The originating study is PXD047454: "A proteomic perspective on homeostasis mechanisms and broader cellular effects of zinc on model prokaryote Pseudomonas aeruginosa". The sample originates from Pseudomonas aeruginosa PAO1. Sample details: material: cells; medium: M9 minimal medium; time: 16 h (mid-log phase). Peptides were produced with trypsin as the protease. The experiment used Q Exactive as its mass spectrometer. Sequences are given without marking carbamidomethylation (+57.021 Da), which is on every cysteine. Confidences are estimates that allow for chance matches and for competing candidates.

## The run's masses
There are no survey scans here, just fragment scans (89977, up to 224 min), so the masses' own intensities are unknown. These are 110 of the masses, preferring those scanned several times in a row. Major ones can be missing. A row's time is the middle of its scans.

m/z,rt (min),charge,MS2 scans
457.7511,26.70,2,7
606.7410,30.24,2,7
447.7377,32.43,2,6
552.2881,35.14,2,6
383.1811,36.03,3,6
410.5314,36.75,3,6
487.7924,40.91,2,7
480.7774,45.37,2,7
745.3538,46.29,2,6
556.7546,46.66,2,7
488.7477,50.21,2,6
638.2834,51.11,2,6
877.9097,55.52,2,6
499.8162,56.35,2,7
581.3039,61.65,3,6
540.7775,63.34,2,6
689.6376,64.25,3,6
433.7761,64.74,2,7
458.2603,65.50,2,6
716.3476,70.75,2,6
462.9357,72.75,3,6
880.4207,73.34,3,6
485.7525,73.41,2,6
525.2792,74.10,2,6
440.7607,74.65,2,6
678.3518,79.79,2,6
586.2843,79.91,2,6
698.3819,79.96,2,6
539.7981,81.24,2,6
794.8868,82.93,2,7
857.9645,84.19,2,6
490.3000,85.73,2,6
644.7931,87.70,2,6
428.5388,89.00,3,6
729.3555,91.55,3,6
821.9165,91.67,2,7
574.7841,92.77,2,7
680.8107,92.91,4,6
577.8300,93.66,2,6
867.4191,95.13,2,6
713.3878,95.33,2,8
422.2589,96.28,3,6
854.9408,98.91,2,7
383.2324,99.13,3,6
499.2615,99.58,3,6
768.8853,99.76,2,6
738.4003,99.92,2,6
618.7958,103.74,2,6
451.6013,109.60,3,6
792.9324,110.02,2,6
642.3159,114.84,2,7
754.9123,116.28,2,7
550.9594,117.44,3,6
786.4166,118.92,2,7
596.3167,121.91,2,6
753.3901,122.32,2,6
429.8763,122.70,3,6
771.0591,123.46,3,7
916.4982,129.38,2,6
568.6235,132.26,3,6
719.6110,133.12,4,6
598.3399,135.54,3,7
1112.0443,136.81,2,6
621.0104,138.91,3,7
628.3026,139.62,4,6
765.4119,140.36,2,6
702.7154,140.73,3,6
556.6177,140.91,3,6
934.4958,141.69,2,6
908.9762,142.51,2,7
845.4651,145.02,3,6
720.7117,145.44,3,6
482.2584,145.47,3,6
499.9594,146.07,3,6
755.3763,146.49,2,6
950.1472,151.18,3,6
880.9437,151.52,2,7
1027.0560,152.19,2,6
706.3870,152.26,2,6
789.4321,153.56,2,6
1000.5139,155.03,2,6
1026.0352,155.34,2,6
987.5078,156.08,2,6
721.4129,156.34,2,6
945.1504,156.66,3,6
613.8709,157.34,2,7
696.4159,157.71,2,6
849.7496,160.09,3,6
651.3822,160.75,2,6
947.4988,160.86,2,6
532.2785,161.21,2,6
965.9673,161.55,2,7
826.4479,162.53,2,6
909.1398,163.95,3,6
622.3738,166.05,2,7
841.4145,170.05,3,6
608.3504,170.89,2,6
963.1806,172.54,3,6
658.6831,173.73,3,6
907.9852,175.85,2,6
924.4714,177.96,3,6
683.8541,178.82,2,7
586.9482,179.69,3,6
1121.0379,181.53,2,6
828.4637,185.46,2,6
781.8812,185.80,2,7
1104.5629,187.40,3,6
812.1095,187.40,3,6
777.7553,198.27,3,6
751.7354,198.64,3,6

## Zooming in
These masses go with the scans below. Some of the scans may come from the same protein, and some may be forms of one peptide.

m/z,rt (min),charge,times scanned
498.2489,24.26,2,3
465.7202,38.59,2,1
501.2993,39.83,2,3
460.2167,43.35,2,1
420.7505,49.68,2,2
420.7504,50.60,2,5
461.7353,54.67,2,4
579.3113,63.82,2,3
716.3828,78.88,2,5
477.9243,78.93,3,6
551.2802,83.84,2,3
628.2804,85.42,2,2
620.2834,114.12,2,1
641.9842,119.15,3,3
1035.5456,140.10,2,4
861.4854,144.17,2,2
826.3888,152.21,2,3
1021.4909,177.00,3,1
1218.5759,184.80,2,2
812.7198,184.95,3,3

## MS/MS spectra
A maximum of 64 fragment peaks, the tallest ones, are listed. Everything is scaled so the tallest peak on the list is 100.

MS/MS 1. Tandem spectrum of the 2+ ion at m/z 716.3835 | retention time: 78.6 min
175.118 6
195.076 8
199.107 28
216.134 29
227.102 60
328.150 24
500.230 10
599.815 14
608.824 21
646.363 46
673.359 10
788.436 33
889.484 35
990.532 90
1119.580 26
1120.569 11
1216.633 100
Peak labels:
1216.63: y(11)
990.53: y(9)
227.10: int. PE
646.36: y(5)
889.48: y(8)
788.44: y(7)
216.13: b(2)
199.11: b(2)-17
1119.58: y(10)
328.15: int. PET
608.82: y(11)^2
599.82: y(11)-18^2
500.23: int. PETTA
175.12: y(1)
Putative peptide: SKPETTAAPNFLR
Estimated confidence: very high
Protein: Glutamine--tRNA ligase (glnS, Q9I2U8)

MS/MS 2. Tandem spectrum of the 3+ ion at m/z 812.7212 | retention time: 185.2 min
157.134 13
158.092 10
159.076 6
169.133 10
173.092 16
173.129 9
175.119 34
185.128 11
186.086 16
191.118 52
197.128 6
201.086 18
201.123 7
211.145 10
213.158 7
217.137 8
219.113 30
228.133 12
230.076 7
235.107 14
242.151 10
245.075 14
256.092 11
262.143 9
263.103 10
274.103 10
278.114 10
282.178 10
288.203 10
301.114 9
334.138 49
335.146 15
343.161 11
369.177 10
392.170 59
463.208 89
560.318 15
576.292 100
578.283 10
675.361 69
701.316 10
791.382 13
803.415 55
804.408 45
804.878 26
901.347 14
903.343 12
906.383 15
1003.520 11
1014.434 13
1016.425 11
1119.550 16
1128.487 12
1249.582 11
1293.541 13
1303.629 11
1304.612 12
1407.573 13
Peak labels:
576.29: y(5)
463.21: y(4)
675.36: y(6)
392.17: y(3)
803.42: y(7)
175.12: y(1)
201.09: b(2)
173.09: a(2)
186.09: int. NA
335.15: y(2)
906.38: b(9)
235.11: int. SF
157.13: int. LA-28
228.13: int. NI
256.09: int. ADS-18
1003.52: y(9)
343.16: int. LDN
1303.63: y(12)
185.13: int. LA
242.15: int. LQ
158.09: y(1)-17
274.10: int. ADS
173.13: int. SL-28
301.11: int. NAD
201.12: int. SL
230.08: int. DN
213.16: int. VL
Putative peptide: AEEGGSFLDNINADSLQVLAGCR
Estimated confidence: very high
Protein: Glutamine--tRNA ligase (glnS, Q9I2U8)

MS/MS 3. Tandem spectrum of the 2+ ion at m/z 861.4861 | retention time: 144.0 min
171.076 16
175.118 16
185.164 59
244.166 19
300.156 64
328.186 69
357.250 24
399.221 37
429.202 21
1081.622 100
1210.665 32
Peak labels:
1081.62: y(10)
328.19: b(3)
300.16: int. IDA
185.16: a(2)
399.22: b(4)
1210.67: y(11)
357.25: y(3)
244.17: y(2)
Putative peptide: VIDALEPTANEIVLPK
Estimated confidence: high
Protein: Isochorismatase-like domain-containing protein (PA5507, Q9HT66)

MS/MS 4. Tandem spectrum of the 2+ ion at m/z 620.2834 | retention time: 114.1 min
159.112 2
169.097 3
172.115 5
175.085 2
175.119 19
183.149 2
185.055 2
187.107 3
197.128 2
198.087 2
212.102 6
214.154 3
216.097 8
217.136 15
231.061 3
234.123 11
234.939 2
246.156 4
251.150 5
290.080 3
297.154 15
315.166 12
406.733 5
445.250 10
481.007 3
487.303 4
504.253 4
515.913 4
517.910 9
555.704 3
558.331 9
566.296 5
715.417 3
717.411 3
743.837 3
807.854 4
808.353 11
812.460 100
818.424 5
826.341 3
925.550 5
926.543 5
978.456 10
Peak labels:
175.12: y(1)
234.12: a(2)
445.25: y(4)
978.46: y(8)
558.33: y(5)
818.42: y(7)
Putative peptide: NFCEMIGVNR
Estimated confidence: very high
Protein: Glutamine--tRNA ligase (glnS, Q9I2U8)

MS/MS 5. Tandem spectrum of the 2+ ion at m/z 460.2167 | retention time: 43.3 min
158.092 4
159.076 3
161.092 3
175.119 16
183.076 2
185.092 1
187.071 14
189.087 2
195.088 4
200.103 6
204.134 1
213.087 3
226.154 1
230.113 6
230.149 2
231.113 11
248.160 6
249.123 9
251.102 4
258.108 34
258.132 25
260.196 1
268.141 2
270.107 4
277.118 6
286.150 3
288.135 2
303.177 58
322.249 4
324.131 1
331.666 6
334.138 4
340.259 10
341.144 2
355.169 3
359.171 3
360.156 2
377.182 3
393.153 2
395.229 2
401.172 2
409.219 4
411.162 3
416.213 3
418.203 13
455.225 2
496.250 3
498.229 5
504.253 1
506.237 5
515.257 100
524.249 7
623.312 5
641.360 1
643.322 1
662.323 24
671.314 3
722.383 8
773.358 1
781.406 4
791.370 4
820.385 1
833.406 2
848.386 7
Peak labels:
515.26: y(5)
303.18: y(3)
258.11: b(3)
258.13: y(5)^2
662.32: y(6)
175.12: y(1)
187.07: int. GE
418.20: y(4)
249.12: y(5)-18^2
848.39: y(8)
277.12: int. EF
230.11: a(3)
331.67: y(6)^2
498.23: y(5)-17
334.14: int. GEF
791.37: y(7)
158.09: y(1)-17
270.11: int. PDG
213.09: int. PD
159.08: int. GE-28
286.15: y(3)-17
360.16: int. FPD
341.14: int. PDGA
401.17: y(4)-17
185.09: int. PD-28
773.36: y(7)-18
Putative peptide: AGEFPDGAR
Estimated confidence: very high
Protein: Glutamine--tRNA ligase (glnS, Q9I2U8)

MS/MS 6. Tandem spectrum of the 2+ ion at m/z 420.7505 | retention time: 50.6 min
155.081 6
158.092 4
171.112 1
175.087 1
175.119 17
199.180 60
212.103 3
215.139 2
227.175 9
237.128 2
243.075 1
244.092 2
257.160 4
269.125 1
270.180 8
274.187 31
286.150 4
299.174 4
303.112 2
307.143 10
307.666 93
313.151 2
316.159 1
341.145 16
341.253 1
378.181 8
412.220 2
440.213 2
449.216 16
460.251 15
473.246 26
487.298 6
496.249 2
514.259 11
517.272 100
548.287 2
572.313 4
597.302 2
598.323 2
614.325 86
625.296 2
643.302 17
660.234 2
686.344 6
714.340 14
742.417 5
Peak labels:
517.27: y(5)
307.67: y(6)^2
614.33: y(6)
199.18: a(2)
274.19: y(2)
175.12: y(1)
341.15: int. PGGE
460.25: y(4)
227.18: b(2)
155.08: int. PG
158.09: y(1)-17
257.16: y(2)-17
212.10: int. PGG
244.09: int. GGE
597.30: y(6)-17
440.21: int. PGGEV
Putative peptide: LIPGGEVR
Estimated confidence: very high
Protein: Glutamine--tRNA ligase (glnS, Q9I2U8)

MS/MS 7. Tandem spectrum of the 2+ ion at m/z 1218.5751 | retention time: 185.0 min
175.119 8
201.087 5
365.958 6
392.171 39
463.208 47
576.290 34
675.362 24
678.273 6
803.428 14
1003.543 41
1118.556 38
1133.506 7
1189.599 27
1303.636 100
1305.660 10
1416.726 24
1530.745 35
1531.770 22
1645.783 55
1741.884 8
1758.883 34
The same neutral mass as scan 2, in a different charge state and at about the same time. Shared peaks include that scan's y(1), y(3), y(4), y(5), y(6), y(7), y(9) and y(12).
Peak labels:
1303.64: y(12)
1645.78: y(15)
463.21: y(4)
1003.54: y(9)
392.17: y(3)
1118.56: y(10)
1530.75: y(14)
1758.88: y(16)
576.29: y(5)
1189.60: y(11)
1416.73: y(13)
675.36: y(6)
803.43: y(7)
175.12: y(1)
1133.51: b(11)
678.27: b(7)
201.09: b(2)
Putative peptide: AEEGGSFLDNINADSLQVLAGCR
Estimated confidence: very high
Protein: Glutamine--tRNA ligase (glnS, Q9I2U8)

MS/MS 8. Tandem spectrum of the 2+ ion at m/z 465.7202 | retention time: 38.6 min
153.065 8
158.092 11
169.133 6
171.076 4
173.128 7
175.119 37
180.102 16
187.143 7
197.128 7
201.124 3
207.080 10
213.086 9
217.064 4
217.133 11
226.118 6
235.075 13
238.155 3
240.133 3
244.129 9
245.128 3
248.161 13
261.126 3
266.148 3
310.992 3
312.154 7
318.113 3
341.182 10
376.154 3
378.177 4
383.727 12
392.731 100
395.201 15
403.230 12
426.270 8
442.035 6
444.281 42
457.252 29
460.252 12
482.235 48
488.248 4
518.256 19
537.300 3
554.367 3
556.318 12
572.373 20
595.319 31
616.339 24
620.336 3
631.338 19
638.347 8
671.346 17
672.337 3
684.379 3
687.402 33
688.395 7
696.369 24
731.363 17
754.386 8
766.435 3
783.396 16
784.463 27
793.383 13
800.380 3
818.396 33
Peak labels:
482.24: y(4)
175.12: y(1)
595.32: y(5)
696.37: y(6)
783.40: y(7)
395.20: y(3)
235.08: b(2)
158.09: y(1)-17
207.08: a(2)
217.06: b(2)-18
378.18: y(3)-17
171.08: b(2)-64
318.11: b(3)-18
Putative peptide: M[Oxidation]STLSGYR
Estimated confidence: very high
Protein: Glutamine--tRNA ligase (glnS, Q9I2U8)

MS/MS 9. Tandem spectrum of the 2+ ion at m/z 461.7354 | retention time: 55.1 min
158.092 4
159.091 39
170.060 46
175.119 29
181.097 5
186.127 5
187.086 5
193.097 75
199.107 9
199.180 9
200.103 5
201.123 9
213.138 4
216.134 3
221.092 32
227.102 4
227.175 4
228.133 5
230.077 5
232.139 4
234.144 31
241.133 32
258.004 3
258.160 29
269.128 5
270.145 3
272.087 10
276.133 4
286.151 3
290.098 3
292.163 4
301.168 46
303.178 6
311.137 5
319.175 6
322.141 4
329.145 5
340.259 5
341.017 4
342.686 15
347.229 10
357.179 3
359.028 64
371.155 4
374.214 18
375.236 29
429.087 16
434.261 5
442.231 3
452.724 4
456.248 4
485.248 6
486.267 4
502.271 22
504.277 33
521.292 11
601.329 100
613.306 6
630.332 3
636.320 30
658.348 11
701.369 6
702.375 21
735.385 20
Peak labels:
601.33: y(5)
193.10: a(2)
301.17: y(5)^2
504.28: y(4)
221.09: b(2)
175.12: y(1)
375.24: y(3)
702.38: y(6)
342.69: y(6)-18^2
201.12: int. SI
199.11: int. TP
181.10: int. TP-18
158.09: y(1)-17
486.27: y(4)-18
322.14: b(3)
227.10: int. PE
452.72: prec-18^2
292.16: y(5)-18^2
Putative peptide: GYTPESIR
Estimated confidence: very high
Protein: Glutamine--tRNA ligase (glnS, Q9I2U8)

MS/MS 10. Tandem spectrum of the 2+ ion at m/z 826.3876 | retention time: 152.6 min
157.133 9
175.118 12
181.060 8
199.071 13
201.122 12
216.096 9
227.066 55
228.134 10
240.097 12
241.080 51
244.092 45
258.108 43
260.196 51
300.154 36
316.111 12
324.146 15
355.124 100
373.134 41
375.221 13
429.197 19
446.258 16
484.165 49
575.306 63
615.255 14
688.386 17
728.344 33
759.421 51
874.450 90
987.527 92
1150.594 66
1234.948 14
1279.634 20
Peak labels:
355.12: b(3)-18
987.53: y(9)
874.45: y(8)
1150.59: y(10)
575.31: y(5)
227.07: b(2)-18
759.42: y(7)
260.20: y(2)
484.17: b(4)-18
244.09: int. DQ
258.11: int. QE
373.13: b(3)
300.15: int. IDA
1279.63: y(11)
429.20: int. DAIE
688.39: y(6)
446.26: y(4)
375.22: y(3)
240.10: int. QE-18
316.11: int. EAD
216.10: int. DQ-28
Putative peptide: EDQEYIDAIEADIK
Estimated confidence: very high
Protein: Glutamine--tRNA ligase (glnS, Q9I2U8)

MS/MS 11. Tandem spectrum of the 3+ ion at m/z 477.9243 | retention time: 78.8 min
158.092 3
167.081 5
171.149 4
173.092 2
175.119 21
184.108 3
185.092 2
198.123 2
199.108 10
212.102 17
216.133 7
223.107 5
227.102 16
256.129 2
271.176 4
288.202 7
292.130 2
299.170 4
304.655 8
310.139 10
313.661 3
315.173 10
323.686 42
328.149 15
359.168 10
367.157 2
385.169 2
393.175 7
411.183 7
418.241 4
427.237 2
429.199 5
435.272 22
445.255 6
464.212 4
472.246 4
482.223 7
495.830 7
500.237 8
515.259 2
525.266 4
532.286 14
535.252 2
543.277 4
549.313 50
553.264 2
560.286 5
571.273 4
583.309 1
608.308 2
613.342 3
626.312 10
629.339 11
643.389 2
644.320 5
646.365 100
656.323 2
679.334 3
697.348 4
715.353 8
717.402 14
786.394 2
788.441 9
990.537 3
Same neutral mass as scan 1, in a different charge state and at about the same time. The peaks in common include that scan's b(2), y(1), y(5), y(7) and y(9).
Peak labels:
646.37: y(5)
549.31: y(4)
323.69: y(5)^2
435.27: y(3)
175.12: y(1)
212.10: int. PN
227.10: int. PE
328.15: int. PET
532.29: y(4)-17
717.40: y(6)
626.31: b(6)-18
310.14: int. PET-18
199.11: b(2)-17
359.17: int. PNF
315.17: y(5)-17^2
788.44: y(7)
715.35: b(7)
500.24: int. PETTA
288.20: y(2)
216.13: b(2)
560.29: y(10)^2
429.20: int. PETT
644.32: b(6)
472.25: prec-17^3
571.27: int. PETTAA
525.27: b(5)-18
543.28: b(5)
271.18: y(2)-17
697.35: b(7)-18
418.24: y(3)-17
158.09: y(1)-17
313.66: b(6)-18^2
184.11: int. PN-28
990.54: y(9)
198.12: b(2)-18
786.39: b(8)
173.09: int. TA
Putative peptide: SKPETTAAPNFLR
Estimated confidence: very high
Protein: Glutamine--tRNA ligase (glnS, Q9I2U8)

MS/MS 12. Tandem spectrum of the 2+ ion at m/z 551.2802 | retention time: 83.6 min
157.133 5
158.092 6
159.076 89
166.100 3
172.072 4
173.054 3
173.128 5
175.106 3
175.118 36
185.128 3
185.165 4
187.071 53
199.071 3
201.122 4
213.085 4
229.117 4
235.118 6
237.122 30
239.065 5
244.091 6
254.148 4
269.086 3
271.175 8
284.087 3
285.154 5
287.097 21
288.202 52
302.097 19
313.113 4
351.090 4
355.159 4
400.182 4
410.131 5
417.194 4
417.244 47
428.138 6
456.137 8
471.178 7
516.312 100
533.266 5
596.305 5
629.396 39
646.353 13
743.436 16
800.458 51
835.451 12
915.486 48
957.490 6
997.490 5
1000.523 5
Peak labels:
516.31: y(4)
159.08: a(2)
187.07: b(2)
288.20: y(2)
800.46: y(7)
915.49: y(8)
417.24: y(3)
629.40: y(5)
175.12: y(1)
287.10: int. DGN
302.10: b(3)
743.44: y(6)
271.18: y(2)-17
456.14: b(5)-17
244.09: int. ADG
158.09: y(1)-17
285.15: int. GNI
201.12: int. VE-28
229.12: int. VE
400.18: int. DGNI
172.07: int. GN
284.09: b(3)-18
173.05: int. DG
Putative peptide: DADGNIVELR
Estimated confidence: very high
Protein: Glutamine--tRNA ligase (glnS, Q9I2U8)

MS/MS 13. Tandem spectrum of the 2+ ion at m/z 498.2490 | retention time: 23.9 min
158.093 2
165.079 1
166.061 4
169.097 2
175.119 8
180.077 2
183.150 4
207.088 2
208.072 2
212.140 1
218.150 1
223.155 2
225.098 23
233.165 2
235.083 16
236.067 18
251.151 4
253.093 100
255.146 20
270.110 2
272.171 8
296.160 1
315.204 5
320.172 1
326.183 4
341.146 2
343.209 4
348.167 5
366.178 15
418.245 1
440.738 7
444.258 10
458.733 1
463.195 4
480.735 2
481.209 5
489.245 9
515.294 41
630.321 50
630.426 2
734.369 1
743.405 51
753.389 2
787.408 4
Peak labels:
253.09: b(2)
743.41: y(7)
630.32: y(6)
515.29: y(5)
225.10: a(2)
255.15: y(2)-17
235.08: b(2)-18
366.18: b(3)
444.26: y(4)
489.25: prec-18^2
272.17: y(2)
175.12: y(1)
440.74: y(8)^2
481.21: b(4)
348.17: b(3)-18
343.21: y(3)
463.20: b(4)-18
251.15: int. HL
326.18: y(3)-17
223.16: int. HL-28
169.10: int. AP
158.09: y(1)-17
Putative peptide: DHLDATAPR
Estimated confidence: very high
Protein: Glutamine--tRNA ligase (glnS, Q9I2U8)

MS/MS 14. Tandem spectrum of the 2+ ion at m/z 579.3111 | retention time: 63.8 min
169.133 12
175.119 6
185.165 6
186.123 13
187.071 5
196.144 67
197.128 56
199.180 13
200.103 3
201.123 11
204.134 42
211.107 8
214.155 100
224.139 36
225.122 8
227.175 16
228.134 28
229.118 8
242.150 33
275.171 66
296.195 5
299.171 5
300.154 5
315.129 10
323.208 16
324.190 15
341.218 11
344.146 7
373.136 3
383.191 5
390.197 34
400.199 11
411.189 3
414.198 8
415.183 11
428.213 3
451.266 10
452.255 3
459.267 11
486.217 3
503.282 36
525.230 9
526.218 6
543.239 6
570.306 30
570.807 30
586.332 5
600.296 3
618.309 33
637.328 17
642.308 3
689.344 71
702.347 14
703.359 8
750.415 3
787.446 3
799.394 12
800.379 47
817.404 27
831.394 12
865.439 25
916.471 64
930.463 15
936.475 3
Peak labels:
214.16: a(2)
689.34: y(7)
275.17: y(3)
916.47: y(9)
800.38: y(8)-17
204.13: y(2)
503.28: y(5)
224.14: b(2)-18
390.20: y(4)
618.31: y(6)
242.15: b(2)
570.81: prec-18^2 iso1
570.31: prec-18^2
228.13: int. VQ
817.40: y(8)
865.44: b(8)-18
637.33: b(6)-18
323.21: b(3)-18
324.19: b(3)-17
186.12: y(2)-18
799.39: y(8)-18
341.22: b(3)
201.12: int. DL-28
400.20: y(8)-18^2
415.18: int. ADLD
451.27: b(4)-18
315.13: int. QAD
225.12: b(2)-17
414.20: int. VQAD
229.12: int. DL
344.15: int. DLD
187.07: int. AD
300.15: int. ADL
299.17: int. VQA
750.42: b(7)-18
200.10: int. QA
936.48: b(9)-18
600.30: y(6)-18
428.21: int. QADL
Putative peptide: QIVQADLDAGK
Estimated confidence: very high
Protein: Glutamine--tRNA ligase (glnS, Q9I2U8)

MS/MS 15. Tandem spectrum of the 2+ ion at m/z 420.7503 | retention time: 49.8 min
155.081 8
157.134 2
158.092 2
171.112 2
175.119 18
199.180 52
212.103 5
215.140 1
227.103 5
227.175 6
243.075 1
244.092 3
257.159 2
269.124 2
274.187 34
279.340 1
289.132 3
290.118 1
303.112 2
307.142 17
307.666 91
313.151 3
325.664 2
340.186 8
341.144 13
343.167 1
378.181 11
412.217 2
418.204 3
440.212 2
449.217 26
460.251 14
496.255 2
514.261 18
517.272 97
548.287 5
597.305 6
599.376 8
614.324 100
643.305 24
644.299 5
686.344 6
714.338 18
Same precursor as scan 6. The peaks in common include that scan's b(2), y(1), y(2), y(4), y(5), y(6) and y(6)^2.
Peak labels:
614.32: y(6)
517.27: y(5)
307.67: y(6)^2
199.18: a(2)
274.19: y(2)
175.12: y(1)
460.25: y(4)
341.14: int. PGGE
155.08: int. PG
227.18: b(2)
212.10: int. PGG
244.09: int. GGE
440.21: int. PGGEV
158.09: y(1)-17
257.16: y(2)-17
Putative peptide: LIPGGEVR
Estimated confidence: very high
Protein: Glutamine--tRNA ligase (glnS, Q9I2U8)

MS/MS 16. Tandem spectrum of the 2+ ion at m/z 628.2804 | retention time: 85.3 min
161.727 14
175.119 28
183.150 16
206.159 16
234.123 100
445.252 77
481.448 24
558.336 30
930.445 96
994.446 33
Relative to scan 4, this peptide measures about 15.99 Da heavier. Recurring here: scan 4's y(1), y(4) and y(5). Shifted by that mass: scan 4's y(8) to 994.45.
Peak labels:
234.12: a(2)
930.45: y(8)-64
445.25: y(4)
994.45: y(8)
558.34: y(5)
175.12: y(1)
Putative peptide: NFCEM[Oxidation]IGVNR
Estimated confidence: high
Protein: Glutamine--tRNA ligase (glnS, Q9I2U8)

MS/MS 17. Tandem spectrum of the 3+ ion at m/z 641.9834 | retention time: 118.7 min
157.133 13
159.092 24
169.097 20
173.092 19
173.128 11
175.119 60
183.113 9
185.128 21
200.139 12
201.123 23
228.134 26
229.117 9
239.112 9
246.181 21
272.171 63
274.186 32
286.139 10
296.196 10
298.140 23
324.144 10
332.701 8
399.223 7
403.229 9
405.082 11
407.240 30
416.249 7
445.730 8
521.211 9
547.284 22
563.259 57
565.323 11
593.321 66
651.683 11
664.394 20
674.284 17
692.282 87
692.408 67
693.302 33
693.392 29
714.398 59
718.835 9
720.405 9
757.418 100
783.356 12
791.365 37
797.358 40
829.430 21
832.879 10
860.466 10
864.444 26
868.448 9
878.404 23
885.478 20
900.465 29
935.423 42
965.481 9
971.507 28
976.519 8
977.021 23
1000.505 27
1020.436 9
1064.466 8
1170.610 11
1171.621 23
Peak labels:
593.32: b(5)
175.12: y(1)
563.26: y(4)
935.42: y(8)
791.37: y(6)
274.19: y(2)
407.24: b(4)
971.51: b(9)-18
159.09: immonium W
298.14: int. PAE
878.40: y(7)
674.28: y(5)-18
565.32: a(5)
403.23: y(3)
1064.47: y(9)
Putative peptide: GVIHWVPAEGSVECEVR
Estimated confidence: very high
Protein: Glutamine--tRNA ligase (glnS, Q9I2U8)
Further peaks fit a co-eluting peptide: ISLAADPVEEIK (2+, m/z 642.85): b(2) 201.12, y(6) 714.40, y(7) 829.43, y(8) 900.47, y(11) 1171.62

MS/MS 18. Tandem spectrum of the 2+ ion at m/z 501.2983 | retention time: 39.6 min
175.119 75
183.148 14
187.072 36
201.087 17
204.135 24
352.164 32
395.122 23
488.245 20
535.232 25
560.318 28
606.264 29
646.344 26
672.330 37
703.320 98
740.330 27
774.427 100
Peak labels: -
Putative peptide: no reliable match

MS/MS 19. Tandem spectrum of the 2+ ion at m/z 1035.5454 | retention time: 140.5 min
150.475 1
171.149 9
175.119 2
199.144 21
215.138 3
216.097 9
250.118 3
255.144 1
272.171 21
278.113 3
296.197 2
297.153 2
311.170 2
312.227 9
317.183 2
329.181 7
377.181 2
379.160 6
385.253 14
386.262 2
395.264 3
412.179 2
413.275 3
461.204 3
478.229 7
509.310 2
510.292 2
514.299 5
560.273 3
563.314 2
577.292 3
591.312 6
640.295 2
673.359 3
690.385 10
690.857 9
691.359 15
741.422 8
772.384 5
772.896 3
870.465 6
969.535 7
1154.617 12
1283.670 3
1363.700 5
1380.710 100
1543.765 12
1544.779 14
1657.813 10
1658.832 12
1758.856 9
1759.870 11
Peak labels:
1380.71: y(12)
272.17: y(2)
199.14: b(2)
385.25: y(3)
1544.78: y(13) iso1
1543.77: y(13)
1154.62: y(10)
1759.87: y(15) iso1
1657.81: y(14)
690.39: b(6)
171.15: a(2)
216.10: int. TN
312.23: b(3)
690.86: y(12)^2
1758.86: y(15)
741.42: y(6)
329.18: int. ITN
969.54: y(8)
379.16: int. TNY
870.47: y(7)
772.38: y(13)^2
514.30: y(4)
395.26: b(4)-18
278.11: int. NY
673.36: b(6)-17
250.12: int. NY-28
413.28: b(4)
215.14: int. IT
175.12: y(1)
311.17: int. ITN-18
412.18: int. PEGQ
509.31: b(5)-18
510.29: b(5)-17
640.30: int. PEGQVE
255.14: y(2)-17
Putative peptide: VVITNYPEGQVENLELPR
Estimated confidence: very high
Protein: Glutamine--tRNA ligase (glnS, Q9I2U8)

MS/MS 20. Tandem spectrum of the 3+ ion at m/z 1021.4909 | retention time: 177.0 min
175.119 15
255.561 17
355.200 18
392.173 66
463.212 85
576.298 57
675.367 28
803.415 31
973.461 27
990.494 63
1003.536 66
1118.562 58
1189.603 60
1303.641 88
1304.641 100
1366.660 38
Compared with scan 2, this peptide measures about 626.31 Da heavier. The peaks in common include scan 2's y(1), y(3), y(4), y(5), y(6), y(7), y(9) and y(12).
Peak labels:
1304.64: y(12) iso1
1303.64: y(12)
463.21: y(4)
1003.54: y(9)
392.17: y(3)
1189.60: y(11)
1118.56: y(10)
576.30: y(5)
803.42: y(7)
675.37: y(6)
355.20: int. PEK
175.12: y(1)
Putative peptide: SANPEKAEEGGSFLDNINADSLQVLAGCR
Estimated confidence: high
Protein: Glutamine--tRNA ligase (glnS, Q9I2U8)

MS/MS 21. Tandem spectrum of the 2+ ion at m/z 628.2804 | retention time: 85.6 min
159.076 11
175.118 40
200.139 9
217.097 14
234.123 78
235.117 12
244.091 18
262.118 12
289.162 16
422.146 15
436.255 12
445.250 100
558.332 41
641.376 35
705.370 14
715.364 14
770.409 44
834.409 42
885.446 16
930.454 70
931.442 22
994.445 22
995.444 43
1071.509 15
Same precursor as scan 16 and at about the same time. Shared peaks include that scan's y(1), y(4), y(5) and y(8).
Peak labels:
445.25: y(4)
234.12: a(2)
770.41: y(7)-64
834.41: y(7)
558.33: y(5)
175.12: y(1)
994.45: y(8)
289.16: y(2)
422.15: b(3)
705.37: y(6)
262.12: b(2)
Putative peptide: NFCEM[Oxidation]IGVNR
Estimated confidence: very high
Protein: Glutamine--tRNA ligase (glnS, Q9I2U8)

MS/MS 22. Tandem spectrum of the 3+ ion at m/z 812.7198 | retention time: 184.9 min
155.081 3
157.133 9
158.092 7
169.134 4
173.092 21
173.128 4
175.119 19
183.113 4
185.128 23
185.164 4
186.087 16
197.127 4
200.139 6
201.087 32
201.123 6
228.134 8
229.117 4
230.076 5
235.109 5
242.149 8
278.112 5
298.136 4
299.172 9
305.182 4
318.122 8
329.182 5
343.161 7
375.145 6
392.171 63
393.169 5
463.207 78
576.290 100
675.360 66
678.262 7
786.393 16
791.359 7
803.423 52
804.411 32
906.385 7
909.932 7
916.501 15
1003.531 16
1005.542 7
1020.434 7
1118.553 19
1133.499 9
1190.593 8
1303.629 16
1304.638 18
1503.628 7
The same neutral mass as scan 7, in a different charge state and at about the same time. The peaks in common include that scan's y(3), y(4), y(5), y(6), y(7), y(9), y(10) and y(12).
Peak labels:
576.29: y(5)
463.21: y(4)
675.36: y(6)
392.17: y(3)
803.42: y(7)
201.09: b(2)
185.13: int. LA
173.09: a(2)
1118.55: y(10)
175.12: y(1)
1304.64: y(12) iso1
786.39: y(7)-17
186.09: int. NA
1303.63: y(12)
1003.53: y(9)
916.50: y(8)
1133.50: b(11)
299.17: int. INA
157.13: int. LA-28
228.13: int. NI
318.12: y(2)-17
242.15: int. LQ
906.39: b(9)
1020.43: b(10)
343.16: int. LDN
678.26: b(7)
158.09: y(1)-17
791.36: b(8)
1503.63: b(15)-17
375.15: y(3)-17
201.12: int. SL
200.14: int. NI-28
235.11: int. SF
230.08: int. DN
329.18: int. SLQ
173.13: int. SL-28
183.11: int. SL-18
229.12: int. LD
Putative peptide: AEEGGSFLDNINADSLQVLAGCR
Estimated confidence: very high
Protein: Glutamine--tRNA ligase (glnS, Q9I2U8)

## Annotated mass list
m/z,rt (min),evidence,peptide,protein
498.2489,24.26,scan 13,DHLDATAPR,glnS
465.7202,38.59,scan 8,M[Oxidation]STLSGYR,glnS
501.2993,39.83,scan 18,no label,-
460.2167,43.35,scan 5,AGEFPDGAR,glnS
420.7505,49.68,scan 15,LIPGGEVR,glnS
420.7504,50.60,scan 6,LIPGGEVR,glnS
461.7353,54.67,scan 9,GYTPESIR,glnS
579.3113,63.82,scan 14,QIVQADLDAGK,glnS
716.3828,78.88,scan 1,SKPETTAAPNFLR,glnS
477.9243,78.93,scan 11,SKPETTAAPNFLR,glnS
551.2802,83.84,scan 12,DADGNIVELR,glnS
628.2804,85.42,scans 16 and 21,NFCEM[Oxidation]IGVNR,glnS
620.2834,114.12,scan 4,NFCEMIGVNR,glnS
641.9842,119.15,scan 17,GVIHWVPAEGSVECEVR,glnS
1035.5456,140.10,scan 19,VVITNYPEGQVENLELPR,glnS
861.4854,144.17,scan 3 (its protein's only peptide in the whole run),VIDALEPTANEIVLPK,Isochorismatase-like domain-containing protein (Q9HT66) (rests on one peptide)
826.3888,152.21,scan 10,EDQEYIDAIEADIK,glnS
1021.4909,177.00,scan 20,SANPEKAEEGGSFLDNINADSLQVLAGCR,glnS
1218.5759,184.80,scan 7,AEEGGSFLDNINADSLQVLAGCR,glnS
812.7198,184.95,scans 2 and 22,AEEGGSFLDNINADSLQVLAGCR,glnS

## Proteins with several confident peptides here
- Scans 1, 2, 4, 5, 6, 7, 8, 9, 10, 11, 12, 13, 14, 15, 16, 17, 19, 20, 21 and 22: 14 peptides of Glutamine--tRNA ligase (glnS, Q9I2U8). These scans cover residues 2-25, 75-88, 164-172, 292-299, 302-319, 335-343, 353-370, 405-412, 427-436, 455-471 and 479-507 of its 556 residues.